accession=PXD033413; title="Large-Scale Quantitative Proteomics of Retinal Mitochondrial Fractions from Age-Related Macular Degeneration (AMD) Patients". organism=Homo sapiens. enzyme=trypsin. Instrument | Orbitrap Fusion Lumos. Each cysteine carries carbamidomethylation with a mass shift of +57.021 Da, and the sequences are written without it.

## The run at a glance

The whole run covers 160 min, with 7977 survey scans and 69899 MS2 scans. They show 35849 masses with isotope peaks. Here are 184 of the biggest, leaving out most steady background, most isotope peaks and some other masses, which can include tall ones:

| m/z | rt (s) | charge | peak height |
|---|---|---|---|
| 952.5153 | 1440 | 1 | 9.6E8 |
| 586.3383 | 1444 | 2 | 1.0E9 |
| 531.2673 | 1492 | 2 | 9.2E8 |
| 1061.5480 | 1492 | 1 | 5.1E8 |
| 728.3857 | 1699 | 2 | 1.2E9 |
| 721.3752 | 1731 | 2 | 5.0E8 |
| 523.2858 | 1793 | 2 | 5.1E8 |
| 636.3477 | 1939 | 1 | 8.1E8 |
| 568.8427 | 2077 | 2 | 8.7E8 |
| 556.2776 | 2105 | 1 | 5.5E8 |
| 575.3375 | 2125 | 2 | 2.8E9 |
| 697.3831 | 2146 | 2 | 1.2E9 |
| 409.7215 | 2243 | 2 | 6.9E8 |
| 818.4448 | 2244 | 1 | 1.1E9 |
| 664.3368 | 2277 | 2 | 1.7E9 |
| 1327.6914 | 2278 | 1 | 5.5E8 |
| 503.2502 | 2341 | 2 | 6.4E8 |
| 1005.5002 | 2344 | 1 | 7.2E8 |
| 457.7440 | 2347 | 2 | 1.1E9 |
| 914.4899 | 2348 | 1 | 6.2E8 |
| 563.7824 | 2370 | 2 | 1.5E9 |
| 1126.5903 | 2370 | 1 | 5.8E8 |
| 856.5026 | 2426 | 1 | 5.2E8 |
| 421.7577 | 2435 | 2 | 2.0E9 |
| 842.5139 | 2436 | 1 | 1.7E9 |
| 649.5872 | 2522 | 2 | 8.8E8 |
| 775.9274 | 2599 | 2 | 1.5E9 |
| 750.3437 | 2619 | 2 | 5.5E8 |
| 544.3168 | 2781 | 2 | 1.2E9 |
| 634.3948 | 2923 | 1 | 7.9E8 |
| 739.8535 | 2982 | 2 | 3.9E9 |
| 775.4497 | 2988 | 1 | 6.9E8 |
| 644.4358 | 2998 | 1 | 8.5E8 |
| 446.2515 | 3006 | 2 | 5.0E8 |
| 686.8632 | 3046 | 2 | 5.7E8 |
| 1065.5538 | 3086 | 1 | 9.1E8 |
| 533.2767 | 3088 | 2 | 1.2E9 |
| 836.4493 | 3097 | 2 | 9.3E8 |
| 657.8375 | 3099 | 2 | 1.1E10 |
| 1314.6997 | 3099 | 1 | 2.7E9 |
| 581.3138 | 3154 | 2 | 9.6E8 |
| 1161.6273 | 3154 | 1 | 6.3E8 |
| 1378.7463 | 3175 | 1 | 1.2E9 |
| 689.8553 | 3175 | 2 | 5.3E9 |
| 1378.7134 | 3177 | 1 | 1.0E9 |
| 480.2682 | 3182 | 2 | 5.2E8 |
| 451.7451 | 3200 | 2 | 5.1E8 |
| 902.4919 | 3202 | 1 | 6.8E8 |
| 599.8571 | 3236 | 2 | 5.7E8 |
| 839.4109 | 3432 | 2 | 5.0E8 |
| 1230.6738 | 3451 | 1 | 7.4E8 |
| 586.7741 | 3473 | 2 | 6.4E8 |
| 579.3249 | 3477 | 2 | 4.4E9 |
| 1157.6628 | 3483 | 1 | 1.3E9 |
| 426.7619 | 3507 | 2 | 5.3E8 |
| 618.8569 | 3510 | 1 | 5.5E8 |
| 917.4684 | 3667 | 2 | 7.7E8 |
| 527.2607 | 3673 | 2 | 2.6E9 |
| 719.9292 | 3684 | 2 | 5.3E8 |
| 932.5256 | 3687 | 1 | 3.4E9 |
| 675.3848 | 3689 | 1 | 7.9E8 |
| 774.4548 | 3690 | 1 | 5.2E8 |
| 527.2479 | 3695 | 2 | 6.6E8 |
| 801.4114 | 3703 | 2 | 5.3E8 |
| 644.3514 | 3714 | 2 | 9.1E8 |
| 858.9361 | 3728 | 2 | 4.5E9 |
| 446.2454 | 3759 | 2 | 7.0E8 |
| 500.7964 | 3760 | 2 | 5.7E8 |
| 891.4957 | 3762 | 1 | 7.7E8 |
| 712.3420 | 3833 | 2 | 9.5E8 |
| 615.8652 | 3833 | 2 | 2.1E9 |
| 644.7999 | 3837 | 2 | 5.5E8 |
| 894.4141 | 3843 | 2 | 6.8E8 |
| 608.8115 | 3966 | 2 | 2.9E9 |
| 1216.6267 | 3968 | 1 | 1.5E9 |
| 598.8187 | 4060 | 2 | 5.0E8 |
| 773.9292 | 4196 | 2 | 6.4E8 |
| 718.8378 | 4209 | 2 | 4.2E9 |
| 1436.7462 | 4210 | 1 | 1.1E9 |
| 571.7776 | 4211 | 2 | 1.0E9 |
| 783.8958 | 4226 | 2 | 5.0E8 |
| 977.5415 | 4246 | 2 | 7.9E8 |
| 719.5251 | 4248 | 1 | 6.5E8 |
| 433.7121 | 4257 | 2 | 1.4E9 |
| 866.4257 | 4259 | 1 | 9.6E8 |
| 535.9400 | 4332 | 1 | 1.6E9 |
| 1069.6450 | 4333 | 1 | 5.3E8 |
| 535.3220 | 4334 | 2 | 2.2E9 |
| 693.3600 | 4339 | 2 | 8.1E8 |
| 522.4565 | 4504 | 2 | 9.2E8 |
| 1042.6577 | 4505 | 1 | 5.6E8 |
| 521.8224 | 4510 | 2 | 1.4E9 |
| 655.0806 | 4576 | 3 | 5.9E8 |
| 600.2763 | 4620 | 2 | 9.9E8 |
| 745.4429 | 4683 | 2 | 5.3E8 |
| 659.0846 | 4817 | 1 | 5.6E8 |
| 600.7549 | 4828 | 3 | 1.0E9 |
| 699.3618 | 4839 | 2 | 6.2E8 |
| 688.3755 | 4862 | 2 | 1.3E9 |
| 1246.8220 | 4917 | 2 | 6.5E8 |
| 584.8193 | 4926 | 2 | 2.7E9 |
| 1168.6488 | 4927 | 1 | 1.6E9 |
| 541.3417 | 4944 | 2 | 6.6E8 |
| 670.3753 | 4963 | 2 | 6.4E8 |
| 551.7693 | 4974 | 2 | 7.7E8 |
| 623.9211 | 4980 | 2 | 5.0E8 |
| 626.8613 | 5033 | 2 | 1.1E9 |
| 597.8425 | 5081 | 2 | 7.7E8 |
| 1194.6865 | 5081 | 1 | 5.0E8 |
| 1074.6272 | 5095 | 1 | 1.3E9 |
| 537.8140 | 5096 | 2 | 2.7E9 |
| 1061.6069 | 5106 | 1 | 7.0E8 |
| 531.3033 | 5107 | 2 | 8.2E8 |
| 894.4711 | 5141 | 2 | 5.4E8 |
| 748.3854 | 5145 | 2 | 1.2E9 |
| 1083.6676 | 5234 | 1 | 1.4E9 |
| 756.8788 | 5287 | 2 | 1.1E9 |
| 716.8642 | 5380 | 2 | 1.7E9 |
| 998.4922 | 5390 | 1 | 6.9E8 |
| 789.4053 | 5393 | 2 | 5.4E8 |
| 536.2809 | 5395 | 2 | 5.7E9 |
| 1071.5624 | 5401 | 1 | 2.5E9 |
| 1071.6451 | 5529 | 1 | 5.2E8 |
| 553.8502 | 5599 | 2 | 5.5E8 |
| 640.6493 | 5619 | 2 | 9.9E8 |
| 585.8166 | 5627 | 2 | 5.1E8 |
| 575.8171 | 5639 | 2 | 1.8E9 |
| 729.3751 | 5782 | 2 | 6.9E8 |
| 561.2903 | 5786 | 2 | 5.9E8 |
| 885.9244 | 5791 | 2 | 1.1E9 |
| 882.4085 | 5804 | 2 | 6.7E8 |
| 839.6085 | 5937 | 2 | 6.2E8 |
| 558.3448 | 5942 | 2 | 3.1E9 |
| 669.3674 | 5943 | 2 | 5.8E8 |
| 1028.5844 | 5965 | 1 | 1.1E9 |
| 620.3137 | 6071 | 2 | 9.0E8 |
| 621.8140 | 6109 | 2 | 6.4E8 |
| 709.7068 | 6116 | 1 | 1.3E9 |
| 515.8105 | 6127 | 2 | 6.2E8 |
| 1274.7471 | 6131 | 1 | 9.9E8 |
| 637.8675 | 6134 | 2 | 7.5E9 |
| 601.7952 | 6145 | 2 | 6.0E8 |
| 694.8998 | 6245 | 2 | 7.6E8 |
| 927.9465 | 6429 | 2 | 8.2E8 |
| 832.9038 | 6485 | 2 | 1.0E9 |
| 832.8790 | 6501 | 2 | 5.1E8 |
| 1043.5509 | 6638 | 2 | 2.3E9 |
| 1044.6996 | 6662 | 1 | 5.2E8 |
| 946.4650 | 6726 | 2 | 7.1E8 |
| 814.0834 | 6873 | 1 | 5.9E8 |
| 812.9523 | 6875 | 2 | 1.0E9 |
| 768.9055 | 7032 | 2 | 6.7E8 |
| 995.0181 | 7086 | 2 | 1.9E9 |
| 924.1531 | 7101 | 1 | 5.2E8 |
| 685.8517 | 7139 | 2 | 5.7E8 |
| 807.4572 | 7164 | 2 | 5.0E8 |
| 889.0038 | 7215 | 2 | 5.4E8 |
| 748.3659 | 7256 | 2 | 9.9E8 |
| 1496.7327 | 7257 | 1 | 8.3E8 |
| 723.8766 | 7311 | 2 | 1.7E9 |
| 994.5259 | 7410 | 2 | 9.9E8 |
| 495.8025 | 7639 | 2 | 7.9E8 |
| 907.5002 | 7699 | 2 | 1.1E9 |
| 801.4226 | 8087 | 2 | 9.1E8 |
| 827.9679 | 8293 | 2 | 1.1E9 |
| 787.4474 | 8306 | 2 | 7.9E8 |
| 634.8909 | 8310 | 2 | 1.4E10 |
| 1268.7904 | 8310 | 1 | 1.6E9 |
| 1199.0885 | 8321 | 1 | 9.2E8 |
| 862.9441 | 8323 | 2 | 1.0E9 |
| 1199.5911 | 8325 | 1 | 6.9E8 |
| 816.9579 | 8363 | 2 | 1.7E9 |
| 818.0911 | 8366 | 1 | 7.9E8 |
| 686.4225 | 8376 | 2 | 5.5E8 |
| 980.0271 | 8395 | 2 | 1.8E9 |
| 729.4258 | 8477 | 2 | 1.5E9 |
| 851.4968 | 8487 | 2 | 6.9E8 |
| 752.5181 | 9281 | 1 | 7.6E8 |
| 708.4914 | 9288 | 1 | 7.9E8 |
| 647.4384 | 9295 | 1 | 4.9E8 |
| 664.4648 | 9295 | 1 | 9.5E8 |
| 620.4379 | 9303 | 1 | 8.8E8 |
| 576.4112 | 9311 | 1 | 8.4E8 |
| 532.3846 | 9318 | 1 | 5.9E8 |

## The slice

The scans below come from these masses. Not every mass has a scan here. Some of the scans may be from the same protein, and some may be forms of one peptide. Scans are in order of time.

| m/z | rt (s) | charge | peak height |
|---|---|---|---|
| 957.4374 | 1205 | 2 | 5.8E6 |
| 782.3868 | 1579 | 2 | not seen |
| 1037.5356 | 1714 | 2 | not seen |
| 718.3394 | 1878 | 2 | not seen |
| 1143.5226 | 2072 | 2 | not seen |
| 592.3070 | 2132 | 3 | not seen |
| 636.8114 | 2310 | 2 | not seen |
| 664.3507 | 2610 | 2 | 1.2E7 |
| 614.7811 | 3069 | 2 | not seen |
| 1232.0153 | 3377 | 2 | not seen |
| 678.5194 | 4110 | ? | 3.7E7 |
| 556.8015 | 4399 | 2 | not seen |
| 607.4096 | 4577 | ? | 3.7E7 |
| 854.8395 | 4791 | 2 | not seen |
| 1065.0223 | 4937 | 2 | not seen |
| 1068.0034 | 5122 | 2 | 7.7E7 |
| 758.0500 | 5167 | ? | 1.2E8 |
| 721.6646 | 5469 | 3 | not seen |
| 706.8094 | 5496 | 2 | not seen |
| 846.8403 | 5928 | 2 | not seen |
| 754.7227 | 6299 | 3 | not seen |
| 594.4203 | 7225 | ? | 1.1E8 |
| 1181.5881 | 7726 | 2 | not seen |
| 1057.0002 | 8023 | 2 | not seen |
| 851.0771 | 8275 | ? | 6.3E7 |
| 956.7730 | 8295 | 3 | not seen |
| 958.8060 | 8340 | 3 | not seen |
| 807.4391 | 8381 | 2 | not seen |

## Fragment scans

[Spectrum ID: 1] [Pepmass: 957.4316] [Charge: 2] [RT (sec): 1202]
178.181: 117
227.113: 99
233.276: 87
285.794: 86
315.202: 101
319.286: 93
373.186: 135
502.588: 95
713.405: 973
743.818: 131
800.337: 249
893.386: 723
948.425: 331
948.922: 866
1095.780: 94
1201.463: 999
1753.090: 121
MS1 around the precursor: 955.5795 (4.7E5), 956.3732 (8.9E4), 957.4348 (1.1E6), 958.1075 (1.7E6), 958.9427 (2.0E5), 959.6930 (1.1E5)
Shortlist:
- SRENPEEDEDQRNPAK: 60%
Fragment assignments:
m/z 227.113: b2-NH3
m/z 315.202: y3
m/z 373.186: b3
m/z 713.405: y6
m/z 800.337: b13++
m/z 948.425: precursor-H2O++
m/z 948.922: precursor-NH3++
m/z 1201.463: b10

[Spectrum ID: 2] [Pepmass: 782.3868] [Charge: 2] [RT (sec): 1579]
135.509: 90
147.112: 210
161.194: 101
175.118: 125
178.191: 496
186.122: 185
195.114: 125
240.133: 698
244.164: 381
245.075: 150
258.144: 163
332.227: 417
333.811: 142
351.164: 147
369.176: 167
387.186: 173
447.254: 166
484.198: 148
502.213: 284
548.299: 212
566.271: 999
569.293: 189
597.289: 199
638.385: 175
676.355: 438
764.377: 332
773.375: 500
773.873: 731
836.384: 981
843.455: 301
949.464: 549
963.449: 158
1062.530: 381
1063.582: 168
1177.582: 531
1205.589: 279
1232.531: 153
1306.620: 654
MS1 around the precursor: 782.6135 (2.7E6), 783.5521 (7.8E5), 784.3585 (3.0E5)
Shortlist:
- EKEDLLCGATDGKK: 99%
Fragment assignments:
m/z 147.112: y1
m/z 186.122: int GK
m/z 240.133: b2-H2O
m/z 245.075: int ED
m/z 258.144: b2
m/z 332.227: y3
m/z 369.176: b3-H2O
m/z 387.186: b3
m/z 447.254: y4
m/z 484.198: b4-H2O
m/z 502.213: b4
m/z 548.299: y5
m/z 597.289: b5-H2O
m/z 676.355: y7
m/z 773.375: precursor-H2O++
m/z 773.873: precursor-NH3++
m/z 836.384: y8
m/z 949.464: y9
m/z 1177.582: y11
m/z 1232.531: b11
m/z 1306.620: y12

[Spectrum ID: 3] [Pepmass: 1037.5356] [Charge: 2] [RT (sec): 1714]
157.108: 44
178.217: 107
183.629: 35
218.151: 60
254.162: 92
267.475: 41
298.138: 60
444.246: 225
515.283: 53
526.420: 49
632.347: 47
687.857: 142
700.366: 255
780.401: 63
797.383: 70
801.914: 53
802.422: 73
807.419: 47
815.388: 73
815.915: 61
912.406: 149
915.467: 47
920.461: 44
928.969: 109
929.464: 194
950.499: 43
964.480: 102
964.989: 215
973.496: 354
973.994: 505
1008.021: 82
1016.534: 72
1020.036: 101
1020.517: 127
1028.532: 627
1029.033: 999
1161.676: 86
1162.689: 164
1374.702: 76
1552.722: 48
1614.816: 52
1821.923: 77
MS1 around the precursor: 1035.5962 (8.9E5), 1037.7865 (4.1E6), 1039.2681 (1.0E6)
Shortlist:
- RPLRPQVVTDD(-h2o)DGQAPEAK: 30%
- RPLRPQVVTDDD(-h2o)GQAPEAK: 5%
Fragment assignments, taking the likeliest candidate:
m/z 218.151: y2
m/z 254.162: b2
m/z 298.138: int APE
m/z 444.246: y4
m/z 515.283: y5
m/z 687.857: b12++
m/z 700.366: y7
m/z 780.401: b14++
m/z 797.383: y8-H2O
m/z 815.388: y8
m/z 815.915: b15++
m/z 912.406: y9
m/z 920.461: b17-NH3++
m/z 928.969: b17++
m/z 929.464: b17++ iso1
m/z 964.480: b18++
m/z 964.989: b18++ iso1
m/z 1028.532: precursor-H2O++
m/z 1029.033: precursor-NH3++
m/z 1374.702: b12

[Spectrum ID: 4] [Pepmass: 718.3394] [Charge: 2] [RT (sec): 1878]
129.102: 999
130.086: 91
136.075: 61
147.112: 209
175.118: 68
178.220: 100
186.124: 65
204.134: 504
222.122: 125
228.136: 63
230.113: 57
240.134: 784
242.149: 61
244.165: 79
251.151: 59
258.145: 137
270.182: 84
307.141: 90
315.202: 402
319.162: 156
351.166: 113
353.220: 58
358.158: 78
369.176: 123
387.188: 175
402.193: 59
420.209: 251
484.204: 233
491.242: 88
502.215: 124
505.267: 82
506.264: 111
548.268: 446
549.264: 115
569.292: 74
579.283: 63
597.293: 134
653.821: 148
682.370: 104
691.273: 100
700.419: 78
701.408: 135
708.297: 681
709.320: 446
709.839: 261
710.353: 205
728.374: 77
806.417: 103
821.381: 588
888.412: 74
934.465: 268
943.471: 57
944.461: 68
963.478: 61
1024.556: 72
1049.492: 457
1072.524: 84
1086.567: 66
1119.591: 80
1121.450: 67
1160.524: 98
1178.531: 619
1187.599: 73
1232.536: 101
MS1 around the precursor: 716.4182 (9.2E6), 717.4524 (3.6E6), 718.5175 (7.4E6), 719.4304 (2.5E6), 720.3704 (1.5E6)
Compared with scan 2, the neutral mass is about 128.09 Da lighter. The peaks in common include that scan's b2, b3, b4, b11 and y1. Shifted by that mass: scan 2's y3 to 204.134 (y2 here), y4 to 319.162 (y3 here), y5 to 420.209 (y4 here), y7 to 548.268 (y6 here), y8 to 708.297 (y7 here).
Shortlist:
- EKEDLLCGATDGK: 99%
Fragment assignments:
m/z 129.102: y1-H2O
m/z 130.086: y1-NH3
m/z 147.112: y1
m/z 186.124: y2-H2O
m/z 204.134: y2
m/z 230.113: int GAT
m/z 240.134: b2-H2O
m/z 258.145: b2
m/z 319.162: y3
m/z 358.158: int EDL
m/z 369.176: b3-H2O
m/z 387.188: b3
m/z 402.193: y4-H2O
m/z 420.209: y4
m/z 484.204: b4-H2O
m/z 491.242: y5
m/z 502.215: b4
m/z 548.268: y6
m/z 597.293: b5-H2O
m/z 653.821: y12++
m/z 691.273: y7-NH3
m/z 708.297: y7
m/z 709.839: precursor-NH3++
m/z 728.374: b6
m/z 821.381: y8
m/z 888.412: b7
m/z 934.465: y9
m/z 1049.492: y10
m/z 1160.524: y11-H2O
m/z 1178.531: y11
m/z 1232.536: b11

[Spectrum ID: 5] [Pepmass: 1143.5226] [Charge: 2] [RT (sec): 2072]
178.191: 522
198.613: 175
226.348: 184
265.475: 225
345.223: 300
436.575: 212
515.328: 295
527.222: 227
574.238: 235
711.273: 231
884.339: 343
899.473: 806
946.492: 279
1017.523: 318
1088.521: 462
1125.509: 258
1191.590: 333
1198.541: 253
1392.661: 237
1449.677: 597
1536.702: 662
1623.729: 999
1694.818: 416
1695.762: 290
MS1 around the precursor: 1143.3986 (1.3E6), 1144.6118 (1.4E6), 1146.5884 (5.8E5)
Shortlist:
- STSTGSAASSGSNSSASSEQGLLGR: 90%
Fragment assignments:
m/z 345.223: y3
m/z 515.328: y5
m/z 574.238: b7-H2O
m/z 946.492: y9
m/z 1017.523: y10
m/z 1191.590: y12
m/z 1392.661: y14
m/z 1449.677: y15
m/z 1536.702: y16
m/z 1623.729: y17

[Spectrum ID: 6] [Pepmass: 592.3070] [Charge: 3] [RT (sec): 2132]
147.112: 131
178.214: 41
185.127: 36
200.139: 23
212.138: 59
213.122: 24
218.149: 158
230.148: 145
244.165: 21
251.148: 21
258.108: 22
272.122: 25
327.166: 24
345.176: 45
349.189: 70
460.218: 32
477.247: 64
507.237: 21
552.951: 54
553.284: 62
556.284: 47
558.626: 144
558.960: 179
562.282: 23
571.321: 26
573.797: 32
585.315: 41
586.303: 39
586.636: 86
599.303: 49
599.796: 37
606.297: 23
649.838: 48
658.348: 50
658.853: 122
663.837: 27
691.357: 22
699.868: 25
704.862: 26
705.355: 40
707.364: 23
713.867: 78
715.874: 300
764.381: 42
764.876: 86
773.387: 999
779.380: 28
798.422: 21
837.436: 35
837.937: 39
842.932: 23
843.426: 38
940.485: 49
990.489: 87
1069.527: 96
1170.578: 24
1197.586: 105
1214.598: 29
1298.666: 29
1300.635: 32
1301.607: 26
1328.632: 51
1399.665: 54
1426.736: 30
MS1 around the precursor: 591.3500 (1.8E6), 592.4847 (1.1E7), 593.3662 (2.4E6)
Shortlist:
- TKDNGIRPSSLEQMAK: 99%
Fragment assignments:
m/z 147.112: y1
m/z 200.139: y2-H2O
m/z 212.138: b2-H2O
m/z 213.122: b2-NH3
m/z 218.149: y2
m/z 230.148: b2
m/z 258.108: int EQ
m/z 272.122: int PSS
m/z 327.166: b3-H2O
m/z 345.176: b3
m/z 349.189: y3
m/z 460.218: y4-NH3
m/z 477.247: y4
m/z 558.626: y15+++
m/z 558.960: y15+++ iso1
m/z 573.797: y10++
m/z 585.315: b11++
m/z 586.303: precursor-H2O+++
m/z 586.636: precursor-NH3+++
m/z 606.297: y5
m/z 649.838: b12++
m/z 658.853: y12++
m/z 704.862: b13-H2O++
m/z 705.355: b13-NH3++
m/z 707.364: y13-NH3++
m/z 713.867: b13++
m/z 715.874: y13++
m/z 764.381: y14-H2O++
m/z 764.876: y14-NH3++
m/z 773.387: y14++
m/z 779.380: b14++
m/z 837.436: y15++
m/z 837.937: y15++ iso1
m/z 990.489: y9
m/z 1298.666: b12
m/z 1426.736: b13

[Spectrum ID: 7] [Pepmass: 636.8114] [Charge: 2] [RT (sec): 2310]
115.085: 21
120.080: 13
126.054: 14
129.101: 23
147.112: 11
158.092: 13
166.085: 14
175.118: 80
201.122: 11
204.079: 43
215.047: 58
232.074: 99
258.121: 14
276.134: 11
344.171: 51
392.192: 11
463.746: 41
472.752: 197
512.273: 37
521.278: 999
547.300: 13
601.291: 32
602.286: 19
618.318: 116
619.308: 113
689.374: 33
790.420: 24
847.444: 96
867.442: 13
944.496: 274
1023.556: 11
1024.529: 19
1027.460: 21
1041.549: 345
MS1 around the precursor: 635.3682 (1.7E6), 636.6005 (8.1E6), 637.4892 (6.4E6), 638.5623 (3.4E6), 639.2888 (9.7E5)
Shortlist:
- ACPPGTAACLVR: 99%
Fragment assignments:
m/z 158.092: y1-NH3
m/z 175.118: y1
m/z 204.079: a2
m/z 232.074: b2
m/z 463.746: y9-H2O++
m/z 472.752: y9++
m/z 512.273: y10-H2O++
m/z 521.278: y10++
m/z 547.300: y4
m/z 601.291: y11++
m/z 689.374: y6
m/z 790.420: y7
m/z 847.444: y8
m/z 944.496: y9
m/z 1024.529: y10-NH3
m/z 1041.549: y10

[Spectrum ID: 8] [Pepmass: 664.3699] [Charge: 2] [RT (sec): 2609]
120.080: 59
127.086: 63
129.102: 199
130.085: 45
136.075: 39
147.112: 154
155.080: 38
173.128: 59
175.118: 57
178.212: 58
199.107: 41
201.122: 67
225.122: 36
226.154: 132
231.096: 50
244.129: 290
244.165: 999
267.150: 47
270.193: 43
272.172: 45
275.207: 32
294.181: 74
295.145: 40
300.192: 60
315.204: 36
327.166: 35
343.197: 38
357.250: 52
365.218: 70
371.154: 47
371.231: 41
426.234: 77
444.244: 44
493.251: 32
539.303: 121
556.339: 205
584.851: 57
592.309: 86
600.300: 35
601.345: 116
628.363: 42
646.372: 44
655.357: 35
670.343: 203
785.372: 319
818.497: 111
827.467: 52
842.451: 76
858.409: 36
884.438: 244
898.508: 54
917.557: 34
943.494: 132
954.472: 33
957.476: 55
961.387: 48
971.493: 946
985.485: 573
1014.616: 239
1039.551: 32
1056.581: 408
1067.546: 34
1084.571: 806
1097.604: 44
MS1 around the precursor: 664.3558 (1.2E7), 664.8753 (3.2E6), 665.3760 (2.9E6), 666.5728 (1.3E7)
Shortlist:
- RIPYAPSGEIPK: 99%
Fragment assignments:
m/z 129.102: y1-H2O
m/z 130.085: y1-NH3
m/z 136.075: imm(Y)
m/z 147.112: y1
m/z 226.154: y2-H2O
m/z 244.165: y2
m/z 270.193: b2
m/z 357.250: y3
m/z 371.154: int PSGE
m/z 601.345: b5
m/z 842.451: b8
m/z 943.494: y9-H2O
m/z 954.472: b9-NH3
m/z 971.493: b9
m/z 1056.581: a10
m/z 1067.546: b10-NH3
m/z 1084.571: b10
Probably co-isolated: SGVVTVDMGGHIR/2 at m/z 664.34, with y1 175.118, b3 244.129, b4 343.197, b5 444.244, y5 539.303, y6 670.343, y7 785.372, y8 884.438, y9 985.485

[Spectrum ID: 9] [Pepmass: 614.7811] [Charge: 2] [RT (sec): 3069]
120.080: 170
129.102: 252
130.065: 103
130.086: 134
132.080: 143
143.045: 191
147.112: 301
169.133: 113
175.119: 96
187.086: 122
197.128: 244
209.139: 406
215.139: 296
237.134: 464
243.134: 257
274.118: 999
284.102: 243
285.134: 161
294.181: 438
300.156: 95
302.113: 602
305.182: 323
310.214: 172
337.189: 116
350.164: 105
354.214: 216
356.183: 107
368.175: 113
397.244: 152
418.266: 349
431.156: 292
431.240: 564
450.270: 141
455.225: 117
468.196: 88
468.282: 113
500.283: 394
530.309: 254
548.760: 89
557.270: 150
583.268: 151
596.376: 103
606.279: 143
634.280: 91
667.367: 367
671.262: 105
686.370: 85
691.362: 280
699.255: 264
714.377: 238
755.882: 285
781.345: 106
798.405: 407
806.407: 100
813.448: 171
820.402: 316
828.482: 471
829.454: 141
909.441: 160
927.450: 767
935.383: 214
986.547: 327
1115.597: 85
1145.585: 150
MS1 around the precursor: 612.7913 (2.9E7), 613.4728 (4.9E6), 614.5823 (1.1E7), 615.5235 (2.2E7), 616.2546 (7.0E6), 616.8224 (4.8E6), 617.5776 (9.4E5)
Shortlist:
- DWEMHVHFK: 99%
Fragment assignments:
m/z 120.080: imm(F)
m/z 129.102: y1-H2O
m/z 130.086: y1-NH3
m/z 147.112: y1
m/z 209.139: int HV-CO
m/z 237.134: int HV
m/z 274.118: a2
m/z 284.102: b2-H2O
m/z 285.134: int HF
m/z 294.181: y2
m/z 302.113: b2
m/z 368.175: int MHV
m/z 431.156: b3
m/z 431.240: y3
m/z 455.225: y7-H2O++
m/z 468.196: b7++
m/z 530.309: y4
m/z 548.760: y8-NH3++
m/z 557.270: y8++
m/z 667.367: y5
m/z 671.262: a5
m/z 699.255: b5
m/z 798.405: y6
m/z 909.441: y7-H2O
m/z 927.450: y7
m/z 935.383: b7
Probably co-isolated: IEGTPLETIQK/2 at m/z 614.84, with b2 243.134, b3 300.156, y7 828.482, y9 986.547, y10 1115.597

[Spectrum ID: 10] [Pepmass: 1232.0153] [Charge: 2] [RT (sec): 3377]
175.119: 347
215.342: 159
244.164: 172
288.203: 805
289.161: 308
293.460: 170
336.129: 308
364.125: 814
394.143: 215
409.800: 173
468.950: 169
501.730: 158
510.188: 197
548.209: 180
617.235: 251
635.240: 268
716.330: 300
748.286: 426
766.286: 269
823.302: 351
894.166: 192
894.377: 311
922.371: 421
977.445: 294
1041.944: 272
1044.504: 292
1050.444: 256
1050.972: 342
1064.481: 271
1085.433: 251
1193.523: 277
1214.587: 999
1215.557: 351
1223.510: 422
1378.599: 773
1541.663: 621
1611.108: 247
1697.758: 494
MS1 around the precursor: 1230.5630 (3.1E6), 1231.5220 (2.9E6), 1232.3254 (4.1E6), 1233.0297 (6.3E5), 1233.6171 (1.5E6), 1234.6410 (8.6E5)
Shortlist:
- (pyro)-QDHPSSMGVYGQESGGFSGPGENR: 99%
Fragment assignments:
m/z 175.119: y1
m/z 289.161: y2
m/z 336.129: a3
m/z 364.125: b3
m/z 548.209: b5
m/z 617.235: b6-H2O
m/z 635.240: b6
m/z 716.330: y7
m/z 766.286: b7
m/z 823.302: b8
m/z 894.377: a9
m/z 922.371: b9
m/z 977.445: y10
m/z 1041.944: y21-NH3++
m/z 1050.444: y21++
m/z 1064.481: y11
m/z 1085.433: b10
m/z 1193.523: y12
m/z 1223.510: precursor-NH3++
m/z 1378.599: y14
m/z 1541.663: y15
m/z 1697.758: y17

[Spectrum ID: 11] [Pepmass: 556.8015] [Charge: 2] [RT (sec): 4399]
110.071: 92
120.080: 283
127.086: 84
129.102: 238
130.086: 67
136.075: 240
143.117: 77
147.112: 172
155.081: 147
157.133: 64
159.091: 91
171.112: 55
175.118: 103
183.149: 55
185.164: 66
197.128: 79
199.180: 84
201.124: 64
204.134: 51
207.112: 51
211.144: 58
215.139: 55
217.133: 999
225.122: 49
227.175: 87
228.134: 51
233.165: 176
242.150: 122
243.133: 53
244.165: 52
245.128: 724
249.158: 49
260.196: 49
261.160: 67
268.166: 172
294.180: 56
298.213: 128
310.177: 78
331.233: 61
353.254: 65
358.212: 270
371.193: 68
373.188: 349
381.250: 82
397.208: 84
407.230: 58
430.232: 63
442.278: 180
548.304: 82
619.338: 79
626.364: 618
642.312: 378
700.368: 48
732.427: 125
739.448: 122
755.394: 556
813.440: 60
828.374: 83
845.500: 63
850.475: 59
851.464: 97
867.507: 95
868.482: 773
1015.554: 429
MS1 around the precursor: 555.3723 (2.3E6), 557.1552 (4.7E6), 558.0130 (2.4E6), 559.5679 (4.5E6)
Shortlist:
- PFLLSGTSYK: 99%
Fragment assignments:
m/z 120.080: imm(F)
m/z 129.102: y1-H2O
m/z 130.086: y1-NH3
m/z 136.075: imm(Y)
m/z 147.112: y1
m/z 199.180: int LL-CO
m/z 201.124: int LS
m/z 217.133: a2
m/z 227.175: int LL
m/z 233.165: int FL-CO
m/z 245.128: b2
m/z 261.160: int FL
m/z 310.177: y2
m/z 358.212: b3
m/z 397.208: y3
m/z 642.312: y6
m/z 755.394: y7
m/z 850.475: y8-H2O
m/z 868.482: y8
m/z 1015.554: y9

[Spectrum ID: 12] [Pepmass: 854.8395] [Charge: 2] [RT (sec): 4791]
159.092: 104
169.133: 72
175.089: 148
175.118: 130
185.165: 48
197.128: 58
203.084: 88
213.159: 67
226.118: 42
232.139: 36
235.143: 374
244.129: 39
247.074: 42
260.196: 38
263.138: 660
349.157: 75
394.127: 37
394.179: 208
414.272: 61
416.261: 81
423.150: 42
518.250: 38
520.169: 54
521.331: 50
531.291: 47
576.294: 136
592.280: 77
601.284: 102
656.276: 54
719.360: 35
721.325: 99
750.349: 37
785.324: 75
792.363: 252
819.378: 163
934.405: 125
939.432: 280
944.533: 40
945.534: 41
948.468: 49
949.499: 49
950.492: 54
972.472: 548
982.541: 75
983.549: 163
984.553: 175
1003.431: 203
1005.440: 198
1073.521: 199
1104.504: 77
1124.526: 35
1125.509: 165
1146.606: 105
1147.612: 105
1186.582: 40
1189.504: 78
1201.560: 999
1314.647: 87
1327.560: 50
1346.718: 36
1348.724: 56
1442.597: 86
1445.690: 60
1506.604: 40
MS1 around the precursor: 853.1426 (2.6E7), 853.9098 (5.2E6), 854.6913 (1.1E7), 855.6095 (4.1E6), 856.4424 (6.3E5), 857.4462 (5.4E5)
Shortlist:
- AMDSDWFAENYM(ox)GR: 90%
Fragment assignments:
m/z 159.092: imm(W)
m/z 175.089: a2
m/z 175.118: y1
m/z 203.084: b2
m/z 232.139: y2
m/z 520.169: b5
m/z 592.280: y5-CH4SO
m/z 656.276: y5
m/z 721.325: y6-CH4SO
m/z 785.324: y6
m/z 792.363: y7-CH4SO
m/z 939.432: y8-CH4SO
m/z 1003.431: y8
m/z 1125.509: y9-CH4SO
m/z 1189.504: y9
m/z 1327.560: y11-CH4SO
m/z 1442.597: y12-CH4SO
Probably co-isolated: YVMLPVADQDQCIR/2 at m/z 854.41, with b2 263.138, b3 394.179, y6 819.378, y7 934.405, y8 1005.440, y9 1104.504, y10 1201.560, y11 1314.647, y12 1445.690

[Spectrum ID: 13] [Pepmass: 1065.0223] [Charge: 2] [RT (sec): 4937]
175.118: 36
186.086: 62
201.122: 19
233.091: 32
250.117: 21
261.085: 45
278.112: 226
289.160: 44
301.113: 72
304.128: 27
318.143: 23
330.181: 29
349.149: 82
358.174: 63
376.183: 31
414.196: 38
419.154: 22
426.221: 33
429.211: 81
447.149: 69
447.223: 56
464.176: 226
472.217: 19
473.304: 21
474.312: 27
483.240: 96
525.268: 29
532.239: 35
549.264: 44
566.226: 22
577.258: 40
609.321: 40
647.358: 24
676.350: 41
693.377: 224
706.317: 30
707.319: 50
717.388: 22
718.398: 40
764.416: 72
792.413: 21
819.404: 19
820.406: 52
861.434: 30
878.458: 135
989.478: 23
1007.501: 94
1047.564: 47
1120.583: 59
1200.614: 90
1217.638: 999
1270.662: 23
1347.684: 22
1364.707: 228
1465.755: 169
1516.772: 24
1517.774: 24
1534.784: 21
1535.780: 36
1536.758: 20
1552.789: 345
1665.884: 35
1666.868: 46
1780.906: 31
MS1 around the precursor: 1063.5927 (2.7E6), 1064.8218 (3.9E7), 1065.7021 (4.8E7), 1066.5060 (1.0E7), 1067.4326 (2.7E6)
Shortlist:
- YNADISTFPLENAPIGHNR: 99%
Fragment assignments:
m/z 175.118: y1
m/z 186.086: int NA
m/z 201.122: int IS
m/z 250.117: a2
m/z 261.085: b2-NH3
m/z 278.112: b2
m/z 289.160: y2
m/z 301.113: int NAD
m/z 349.149: b3
m/z 414.196: int NADI
m/z 426.221: y3
m/z 447.149: b4-NH3
m/z 464.176: b4
m/z 483.240: y4
m/z 525.268: int PLENA
m/z 549.264: a5
m/z 577.258: b5
m/z 609.321: y11++
m/z 676.350: y6-NH3
m/z 693.377: y6
m/z 764.416: y7
m/z 861.434: y8-NH3
m/z 878.458: y8
m/z 989.478: y9-H2O
m/z 1007.501: y9
m/z 1120.583: y10
m/z 1200.614: y11-NH3
m/z 1217.638: y11
m/z 1347.684: y12-NH3
m/z 1364.707: y12
m/z 1465.755: y13
m/z 1534.784: y14-H2O
m/z 1535.780: y14-NH3
m/z 1552.789: y14
m/z 1665.884: y15
m/z 1780.906: y16

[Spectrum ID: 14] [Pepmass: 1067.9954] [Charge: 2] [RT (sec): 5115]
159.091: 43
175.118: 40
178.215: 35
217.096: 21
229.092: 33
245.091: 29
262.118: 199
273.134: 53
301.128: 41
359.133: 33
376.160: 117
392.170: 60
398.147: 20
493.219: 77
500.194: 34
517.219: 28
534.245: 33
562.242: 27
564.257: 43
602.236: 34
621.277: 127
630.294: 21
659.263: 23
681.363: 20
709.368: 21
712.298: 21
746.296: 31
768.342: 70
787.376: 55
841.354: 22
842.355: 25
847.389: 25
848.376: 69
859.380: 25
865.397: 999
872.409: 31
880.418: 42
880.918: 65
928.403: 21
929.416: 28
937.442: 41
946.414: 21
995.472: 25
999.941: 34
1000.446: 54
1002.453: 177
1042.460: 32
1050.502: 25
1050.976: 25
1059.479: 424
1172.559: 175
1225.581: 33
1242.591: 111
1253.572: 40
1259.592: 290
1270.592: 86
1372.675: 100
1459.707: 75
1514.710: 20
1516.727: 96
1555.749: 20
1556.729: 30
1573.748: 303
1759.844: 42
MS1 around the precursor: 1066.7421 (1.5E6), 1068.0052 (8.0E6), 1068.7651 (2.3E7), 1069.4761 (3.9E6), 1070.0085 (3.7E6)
Shortlist:
- FNNWGGSLSLGHPFGATGCR: 99%
Fragment assignments:
m/z 159.091: imm(W)
m/z 175.118: y1
m/z 229.092: int NN
m/z 245.091: b2-NH3
m/z 262.118: b2
m/z 273.134: int NW-CO
m/z 301.128: int NW
m/z 359.133: b3-NH3
m/z 376.160: b3
m/z 392.170: y3
m/z 493.219: y4
m/z 534.245: a4
m/z 562.242: b4
m/z 564.257: y5
m/z 602.236: b5-NH3
m/z 621.277: y6
m/z 630.294: y12++
m/z 768.342: y7
m/z 787.376: y16++
m/z 847.389: y8-H2O
m/z 848.376: y8-NH3
m/z 865.397: y8
m/z 872.409: b17++
m/z 880.418: y17++
m/z 880.918: y17++ iso1
m/z 937.442: y18++
m/z 1002.453: y9
m/z 1059.479: y10
m/z 1172.559: y11
m/z 1242.591: a12
m/z 1253.572: b12-NH3
m/z 1259.592: y12
m/z 1270.592: b12
m/z 1372.675: y13
m/z 1459.707: y14
m/z 1514.710: b14
m/z 1516.727: y15
m/z 1555.749: y16-H2O
m/z 1556.729: y16-NH3
m/z 1573.748: y16

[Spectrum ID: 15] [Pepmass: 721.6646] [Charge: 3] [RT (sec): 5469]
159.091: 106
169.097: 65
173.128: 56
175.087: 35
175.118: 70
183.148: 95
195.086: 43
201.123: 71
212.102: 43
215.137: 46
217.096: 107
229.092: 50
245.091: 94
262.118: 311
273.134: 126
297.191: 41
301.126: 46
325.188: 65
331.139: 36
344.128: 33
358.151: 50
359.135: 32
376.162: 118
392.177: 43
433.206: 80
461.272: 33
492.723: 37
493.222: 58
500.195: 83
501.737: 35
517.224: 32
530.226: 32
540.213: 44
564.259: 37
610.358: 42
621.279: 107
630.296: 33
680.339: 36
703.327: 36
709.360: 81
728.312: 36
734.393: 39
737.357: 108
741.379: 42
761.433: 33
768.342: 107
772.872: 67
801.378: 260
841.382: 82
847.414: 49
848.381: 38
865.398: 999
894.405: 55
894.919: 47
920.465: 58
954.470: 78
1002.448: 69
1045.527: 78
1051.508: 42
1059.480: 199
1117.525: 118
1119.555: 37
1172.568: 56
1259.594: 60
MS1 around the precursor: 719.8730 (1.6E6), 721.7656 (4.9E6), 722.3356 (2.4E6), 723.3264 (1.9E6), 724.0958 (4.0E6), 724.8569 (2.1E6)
Against scan 14, the neutral mass is about 28.00 Da heavier. Recurring here: that scan's y6, y7, y8, y9, y10, y11, y12 and y12++. Moved by the same mass, divided by the ion's charge: that scan's y16++ to 801.378, y17++ to 894.405.
Shortlist:
- FNNWGGS(fo)LSLGHPFGATGCR: 85%
Fragment assignments:
m/z 159.091: imm(W)
m/z 173.128: int LS-CO
m/z 175.118: y1
m/z 195.086: int GH
m/z 201.123: int LS
m/z 229.092: int NN
m/z 245.091: b2-NH3
m/z 262.118: b2
m/z 358.151: b3-H2O
m/z 359.135: b3-NH3
m/z 376.162: b3
m/z 392.177: y3
m/z 433.206: y8++
m/z 492.723: y9-H2O++
m/z 493.222: y4
m/z 501.737: y9++
m/z 564.259: y5
m/z 621.279: y6
m/z 630.296: y12++
m/z 768.342: y7
m/z 772.872: y15++
m/z 801.378: y16++
m/z 848.381: y8-NH3
m/z 865.398: y8
m/z 894.405: y17++
m/z 1002.448: y9
m/z 1059.480: y10
m/z 1172.568: y11
m/z 1259.594: y12

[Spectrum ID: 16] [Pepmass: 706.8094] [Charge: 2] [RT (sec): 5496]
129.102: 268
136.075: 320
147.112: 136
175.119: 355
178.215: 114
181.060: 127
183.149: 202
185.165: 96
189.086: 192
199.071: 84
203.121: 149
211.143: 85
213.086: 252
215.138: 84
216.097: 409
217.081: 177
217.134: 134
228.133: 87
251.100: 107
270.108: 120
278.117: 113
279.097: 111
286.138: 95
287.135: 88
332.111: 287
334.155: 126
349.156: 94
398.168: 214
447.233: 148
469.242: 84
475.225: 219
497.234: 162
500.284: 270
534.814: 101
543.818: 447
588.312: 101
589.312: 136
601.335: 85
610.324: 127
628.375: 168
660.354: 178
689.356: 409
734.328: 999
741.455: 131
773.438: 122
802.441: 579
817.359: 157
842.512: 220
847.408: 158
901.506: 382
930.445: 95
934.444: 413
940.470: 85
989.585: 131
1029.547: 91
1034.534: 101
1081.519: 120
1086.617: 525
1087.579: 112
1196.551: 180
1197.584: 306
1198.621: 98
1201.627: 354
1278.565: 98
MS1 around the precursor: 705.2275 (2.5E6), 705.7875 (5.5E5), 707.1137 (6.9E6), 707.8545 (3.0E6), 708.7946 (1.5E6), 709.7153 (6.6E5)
Shortlist:
- SEDFSLPAYMD(-h2o)R: 80%
Fragment assignments:
m/z 136.075: imm(Y)
m/z 175.119: y1
m/z 189.086: a2
m/z 199.071: b2-H2O
m/z 217.081: b2
m/z 332.111: b3
m/z 734.328: y6
m/z 847.408: y7
m/z 934.444: y8
m/z 1081.519: y9
m/z 1196.551: y10

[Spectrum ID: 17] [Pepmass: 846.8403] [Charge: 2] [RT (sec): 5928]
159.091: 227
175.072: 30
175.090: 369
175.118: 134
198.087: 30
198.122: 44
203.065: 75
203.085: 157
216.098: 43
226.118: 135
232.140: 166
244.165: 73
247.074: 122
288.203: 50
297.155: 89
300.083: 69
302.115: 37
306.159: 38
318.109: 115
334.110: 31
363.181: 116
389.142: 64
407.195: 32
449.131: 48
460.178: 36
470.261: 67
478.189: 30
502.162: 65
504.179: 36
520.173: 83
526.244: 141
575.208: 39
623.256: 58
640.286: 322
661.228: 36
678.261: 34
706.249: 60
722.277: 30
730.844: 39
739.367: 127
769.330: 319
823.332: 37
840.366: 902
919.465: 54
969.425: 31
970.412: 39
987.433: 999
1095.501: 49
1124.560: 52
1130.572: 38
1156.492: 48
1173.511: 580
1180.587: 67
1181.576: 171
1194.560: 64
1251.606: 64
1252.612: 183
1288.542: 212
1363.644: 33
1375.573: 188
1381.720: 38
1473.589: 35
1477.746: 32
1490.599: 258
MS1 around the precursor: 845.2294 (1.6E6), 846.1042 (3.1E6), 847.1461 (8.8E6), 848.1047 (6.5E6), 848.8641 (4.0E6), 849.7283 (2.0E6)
Relative to scan 12, the neutral mass is about 16.00 Da lighter. Shared peaks include scan 12's b2, b5, y1 and y2. Shifted by that mass: that scan's y5 to 640.286, y6 to 769.330, y8 to 987.433, y9 to 1173.511.
Shortlist:
- AMDSDWFAENYMGR: 99%
Fragment assignments:
m/z 159.091: imm(W)
m/z 175.072: int DS-CO
m/z 175.090: a2
m/z 175.118: y1
m/z 203.065: int DS
m/z 203.085: b2
m/z 232.140: y2
m/z 247.074: int MD
m/z 302.115: int DW
m/z 318.109: b3
m/z 363.181: y3
m/z 389.142: int SDW
m/z 449.131: int MDSD
m/z 502.162: b5-H2O
m/z 520.173: b5
m/z 526.244: y4
m/z 623.256: y5-NH3
m/z 640.286: y5
m/z 706.249: b6
m/z 769.330: y6
m/z 823.332: y7-NH3
m/z 840.366: y7
m/z 969.425: y8-H2O
m/z 970.412: y8-NH3
m/z 987.433: y8
m/z 1156.492: y9-NH3
m/z 1173.511: y9
m/z 1288.542: y10
m/z 1375.573: y11
m/z 1490.599: y12

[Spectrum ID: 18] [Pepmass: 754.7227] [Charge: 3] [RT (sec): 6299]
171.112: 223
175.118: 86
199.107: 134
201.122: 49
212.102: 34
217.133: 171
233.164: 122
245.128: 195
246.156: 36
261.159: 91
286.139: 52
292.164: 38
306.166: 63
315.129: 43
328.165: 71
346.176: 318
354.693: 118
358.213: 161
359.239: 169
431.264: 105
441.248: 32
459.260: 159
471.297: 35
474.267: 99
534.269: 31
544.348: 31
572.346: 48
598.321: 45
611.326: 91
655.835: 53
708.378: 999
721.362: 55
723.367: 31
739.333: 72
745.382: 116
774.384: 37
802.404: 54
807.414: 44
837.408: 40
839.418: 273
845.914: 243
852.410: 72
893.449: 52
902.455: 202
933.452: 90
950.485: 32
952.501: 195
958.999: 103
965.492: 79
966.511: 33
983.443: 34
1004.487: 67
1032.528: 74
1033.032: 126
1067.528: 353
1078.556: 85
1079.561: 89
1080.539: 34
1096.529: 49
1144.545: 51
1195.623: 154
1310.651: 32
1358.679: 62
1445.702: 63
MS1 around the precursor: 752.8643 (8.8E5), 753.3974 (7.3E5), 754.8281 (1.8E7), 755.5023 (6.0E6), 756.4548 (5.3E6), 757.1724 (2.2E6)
Shortlist:
- TPFLLSGTSYKDLMPHDLAR: 99%
Fragment assignments:
m/z 171.112: a2
m/z 175.118: y1
m/z 199.107: b2
m/z 201.122: int LS
m/z 217.133: int PF-CO
m/z 233.164: int FL-CO
m/z 245.128: int PF
m/z 246.156: y2
m/z 261.159: int FL
m/z 292.164: int YK
m/z 306.166: y5++
m/z 328.165: b3-H2O
m/z 346.176: b3
m/z 354.693: y6++
m/z 358.213: int PFL
m/z 359.239: y3
m/z 431.264: a4
m/z 441.248: b4-H2O
m/z 459.260: b4
m/z 471.297: int PFLL
m/z 474.267: y4
m/z 534.269: y9++
m/z 544.348: a5
m/z 572.346: b5
m/z 598.321: b11++
m/z 611.326: y5
m/z 655.835: b12++
m/z 708.378: y6
m/z 723.367: y12++
m/z 802.404: y14++
m/z 837.408: y15-NH3++
m/z 839.418: y7
m/z 845.914: y15++
m/z 893.449: y16-H2O++
m/z 902.455: y16++
m/z 950.485: y17-NH3++
m/z 952.501: y8
m/z 958.999: y17++
m/z 1032.528: y18++
m/z 1033.032: y18++ iso1
m/z 1067.528: b10
m/z 1195.623: b11
m/z 1310.651: b12
m/z 1358.679: y11

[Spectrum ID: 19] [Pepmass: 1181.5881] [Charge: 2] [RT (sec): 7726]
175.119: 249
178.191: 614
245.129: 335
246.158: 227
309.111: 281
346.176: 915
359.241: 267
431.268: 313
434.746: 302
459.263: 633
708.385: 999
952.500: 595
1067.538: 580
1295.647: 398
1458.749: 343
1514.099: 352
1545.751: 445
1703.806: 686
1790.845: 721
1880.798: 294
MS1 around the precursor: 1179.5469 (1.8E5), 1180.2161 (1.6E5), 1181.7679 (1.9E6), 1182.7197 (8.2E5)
Relative to scan 18, this peptide measures about 100.02 Da heavier. Recurring here: scan 18's b3, b4, b10, y1, y2, y3, y6 and y8. Shifted by that mass: scan 18's b11 to 1295.647.
Shortlist:
- TPFLLSGTSYK(succ)DLMPHDLAR: 90%
Fragment assignments:
m/z 175.119: y1
m/z 245.129: int PF
m/z 246.158: y2
m/z 346.176: b3
m/z 359.241: y3
m/z 431.268: a4
m/z 459.263: b4
m/z 708.385: y6
m/z 952.500: y8
m/z 1067.538: b10
m/z 1295.647: b11
m/z 1545.751: y12
m/z 1703.806: y14
m/z 1790.845: y15

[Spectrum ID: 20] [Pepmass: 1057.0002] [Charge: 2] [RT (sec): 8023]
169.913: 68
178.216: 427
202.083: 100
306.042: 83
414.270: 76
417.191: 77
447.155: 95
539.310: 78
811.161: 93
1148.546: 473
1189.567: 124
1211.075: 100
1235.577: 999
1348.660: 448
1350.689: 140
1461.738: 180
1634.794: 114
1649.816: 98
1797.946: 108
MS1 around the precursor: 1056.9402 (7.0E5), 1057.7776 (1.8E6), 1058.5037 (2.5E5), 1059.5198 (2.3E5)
Shortlist:
- SNFDSTLISPNS(fo)VFSQWR: 20%
- SNFDSTLISPNSVFS(fo)QWR: 20%
Fragment assignments, taking the likeliest candidate:
m/z 202.083: b2
m/z 447.155: b4-NH3
m/z 1148.546: y9
m/z 1235.577: y10
m/z 1348.660: y11
m/z 1461.738: y12
m/z 1649.816: y14

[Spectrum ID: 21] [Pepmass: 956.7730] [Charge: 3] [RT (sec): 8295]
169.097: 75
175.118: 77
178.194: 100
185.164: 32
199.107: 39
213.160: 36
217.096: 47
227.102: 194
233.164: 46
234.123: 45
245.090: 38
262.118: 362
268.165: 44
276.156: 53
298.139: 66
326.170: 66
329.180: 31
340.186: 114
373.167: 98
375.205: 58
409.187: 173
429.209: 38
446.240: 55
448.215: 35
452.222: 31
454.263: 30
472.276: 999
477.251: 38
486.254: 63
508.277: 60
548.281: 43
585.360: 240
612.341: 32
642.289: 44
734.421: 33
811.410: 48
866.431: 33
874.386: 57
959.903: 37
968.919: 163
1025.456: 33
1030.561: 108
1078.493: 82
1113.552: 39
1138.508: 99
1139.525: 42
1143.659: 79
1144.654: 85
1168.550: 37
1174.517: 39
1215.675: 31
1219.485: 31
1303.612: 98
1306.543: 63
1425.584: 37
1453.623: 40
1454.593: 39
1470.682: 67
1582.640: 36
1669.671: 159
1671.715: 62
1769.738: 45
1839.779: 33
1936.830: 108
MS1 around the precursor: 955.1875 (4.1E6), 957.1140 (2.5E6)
Shortlist:
- FNFLAPELPAVSEFSTS(fo)ETMGHSADR: 55%
- FNFLAPELPAVSEFST(fo)SETMGHSADR: 25%
- FNFLAPELPAVSEFS(fo)TSETMGHSADR: 10%
Fragment assignments, taking the likeliest candidate:
m/z 175.118: y1
m/z 234.123: a2
m/z 245.090: b2-NH3
m/z 262.118: b2
m/z 268.165: int PAV
m/z 298.139: int APE
m/z 340.186: int PEL
m/z 375.205: int NFL
m/z 409.187: b3
m/z 446.240: int NFLA
m/z 448.215: y4
m/z 508.277: int PELPA
m/z 642.289: y6
m/z 874.386: y8
m/z 968.919: y18++
m/z 1025.456: y19++
m/z 1138.508: y21++
m/z 1306.543: y12
m/z 1582.640: y14
m/z 1669.671: y15
m/z 1839.779: y17
m/z 1936.830: y18

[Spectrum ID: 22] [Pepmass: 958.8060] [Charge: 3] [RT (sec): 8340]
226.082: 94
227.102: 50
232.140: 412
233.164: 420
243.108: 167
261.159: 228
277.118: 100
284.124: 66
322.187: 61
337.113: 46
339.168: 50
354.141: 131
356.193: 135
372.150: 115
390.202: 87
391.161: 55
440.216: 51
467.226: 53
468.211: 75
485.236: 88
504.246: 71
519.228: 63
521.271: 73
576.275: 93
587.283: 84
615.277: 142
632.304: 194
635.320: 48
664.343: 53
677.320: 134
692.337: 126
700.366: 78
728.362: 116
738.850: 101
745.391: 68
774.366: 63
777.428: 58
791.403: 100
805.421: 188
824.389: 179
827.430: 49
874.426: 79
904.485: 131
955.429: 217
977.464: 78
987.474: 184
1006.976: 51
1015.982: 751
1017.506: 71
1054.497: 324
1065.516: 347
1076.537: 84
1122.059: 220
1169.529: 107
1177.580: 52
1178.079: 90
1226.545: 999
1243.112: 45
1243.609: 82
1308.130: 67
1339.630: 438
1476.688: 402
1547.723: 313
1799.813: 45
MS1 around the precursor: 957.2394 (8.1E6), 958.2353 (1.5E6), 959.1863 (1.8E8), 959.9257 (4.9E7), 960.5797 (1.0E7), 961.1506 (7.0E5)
Shortlist:
- LFENQLVGPESIAHIGDVMFTGTADGR: 99%
Fragment assignments:
m/z 227.102: int PE
m/z 232.140: y2
m/z 233.164: a2
m/z 243.108: int NQ
m/z 261.159: b2
m/z 277.118: int FE
m/z 284.124: int GPE
m/z 322.187: int IAH
m/z 339.168: y7++
m/z 354.141: int ENQ-H2O
m/z 356.193: int NQL
m/z 372.150: int ENQ
m/z 390.202: b3
m/z 391.161: int FEN
m/z 485.236: int ENQL
m/z 504.246: b4
m/z 576.275: y6
m/z 615.277: b5-NH3
m/z 632.304: b5
m/z 677.320: y7
m/z 728.362: b6-NH3
m/z 738.850: y14++
m/z 745.391: b6
m/z 774.366: y15++
m/z 824.389: y8
m/z 827.430: b7-NH3
m/z 874.426: y17++
m/z 955.429: y9
m/z 987.474: y19++
m/z 1006.976: y20-H2O++
m/z 1015.982: y20++
m/z 1017.506: b19-NH3++
m/z 1054.497: y10
m/z 1065.516: y21++
m/z 1122.059: y22++
m/z 1169.529: y11
m/z 1177.580: y23-NH3++
m/z 1178.079: y23-NH3++ iso1
m/z 1226.545: y12
m/z 1243.112: y24++
m/z 1243.609: y24++ iso1
m/z 1339.630: y13
m/z 1476.688: y14
m/z 1547.723: y15

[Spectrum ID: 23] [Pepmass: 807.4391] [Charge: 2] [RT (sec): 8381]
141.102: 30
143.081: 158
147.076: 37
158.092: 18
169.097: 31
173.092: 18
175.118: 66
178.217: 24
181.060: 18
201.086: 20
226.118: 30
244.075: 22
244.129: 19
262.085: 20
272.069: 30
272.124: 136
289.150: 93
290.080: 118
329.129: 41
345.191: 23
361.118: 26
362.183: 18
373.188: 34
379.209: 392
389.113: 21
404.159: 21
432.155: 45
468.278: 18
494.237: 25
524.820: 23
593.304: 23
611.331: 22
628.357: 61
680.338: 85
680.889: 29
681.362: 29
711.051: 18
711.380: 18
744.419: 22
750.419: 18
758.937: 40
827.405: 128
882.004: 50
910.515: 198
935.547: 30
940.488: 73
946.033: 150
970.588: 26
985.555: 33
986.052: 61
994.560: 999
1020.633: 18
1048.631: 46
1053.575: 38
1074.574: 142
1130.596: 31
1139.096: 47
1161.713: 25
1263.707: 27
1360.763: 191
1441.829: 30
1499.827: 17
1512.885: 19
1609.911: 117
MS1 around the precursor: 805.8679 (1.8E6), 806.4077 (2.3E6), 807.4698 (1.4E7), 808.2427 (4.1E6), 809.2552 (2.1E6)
Shortlist:
- QAEESVLIDILEVR: 60%
Fragment assignments:
m/z 158.092: y1-NH3
m/z 175.118: y1
m/z 744.419: y6
m/z 970.588: y8
Probably co-isolated: AAECPAGFVRPPLIIFSVDGFR/3 at m/z 807.09, with b2 143.081, b3 272.124, y3 379.209, b4 432.155, y4 494.237, y5 593.304, y6 680.338, y7 827.405, y8 940.488, y9 1053.575, y11 1263.707, y12 1360.763

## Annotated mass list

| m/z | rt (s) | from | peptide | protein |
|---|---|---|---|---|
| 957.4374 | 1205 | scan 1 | SRENPEEDEDQRNPAK (uncertain) | SOAT1, if the peptide is right |
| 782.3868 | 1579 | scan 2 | EKEDLLCGATDGKK | IGF2R |
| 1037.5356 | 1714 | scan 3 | RPLRPQVVTDD(-h2o)DGQAPEAK (only a guess) | APMAP, if the peptide is right |
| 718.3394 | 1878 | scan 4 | EKEDLLCGATDGK | IGF2R |
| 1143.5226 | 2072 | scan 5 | STSTGSAASSGSNSSASSEQGLLGR | SPRY1 |
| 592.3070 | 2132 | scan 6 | TKDNGIRPSSLEQMAK | HADHB |
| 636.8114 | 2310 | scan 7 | ACPPGTAACLVR | IGF2R |
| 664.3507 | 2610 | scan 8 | RIPYAPSGEIPK | UGDH |
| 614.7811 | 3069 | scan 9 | DWEMHVHFK | LMAN2 |
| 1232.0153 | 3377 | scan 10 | (pyro)-QDHPSSMGVYGQESGGFSGPGENR | EWSR1 |
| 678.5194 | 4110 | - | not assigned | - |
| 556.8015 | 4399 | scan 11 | PFLLSGTSYK | HADHB |
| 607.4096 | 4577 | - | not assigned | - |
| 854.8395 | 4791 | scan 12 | AMDSDWFAENYM(ox)GR | HADHB |
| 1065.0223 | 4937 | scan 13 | YNADISTFPLENAPIGHNR | TYRP1 |
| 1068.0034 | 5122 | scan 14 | FNNWGGSLSLGHPFGATGCR | HADHB |
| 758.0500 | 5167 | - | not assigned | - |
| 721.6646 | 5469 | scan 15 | FNNWGGS(fo)LSLGHPFGATGCR | HADHB |
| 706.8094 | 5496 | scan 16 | SEDFSLPAYMD(-h2o)R (uncertain) | COX4I1, if the peptide is right |
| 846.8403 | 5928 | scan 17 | AMDSDWFAENYMGR | HADHB |
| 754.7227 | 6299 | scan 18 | TPFLLSGTSYKDLMPHDLAR | HADHB |
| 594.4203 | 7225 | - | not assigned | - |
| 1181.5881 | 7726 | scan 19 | TPFLLSGTSYK(succ)DLMPHDLAR | HADHB |
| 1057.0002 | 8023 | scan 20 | SNFDSTLISPNS(fo)VFSQWR (only a guess) | TYRP1, if the peptide is right |
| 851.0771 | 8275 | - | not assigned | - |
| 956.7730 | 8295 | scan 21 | FNFLAPELPAVSEFSTS(fo)ETMGHSADR (site uncertain) | HADHB |
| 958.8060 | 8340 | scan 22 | LFENQLVGPESIAHIGDVMFTGTADGR | APMAP |
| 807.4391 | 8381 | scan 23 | QAEESVLIDILEVR (uncertain) | SORCS2, if the peptide is right |

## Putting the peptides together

- Scans 2, 4 and 7: 3 peptides of Cation-independent mannose-6-phosphate receptor (IGF2R, P11717). These scans cover residues 227-238 and 469-482 of its 2491 residues.
- Scans 6, 11, 12, 14, 15, 17, 18, 19 and 21: 6 peptides of Trifunctional enzyme subunit beta, mitochondrial (HADHB, P55084). These scans cover residues 62-81, 204-229, 276-291, 392-405 and 417-436 of its 474 residues.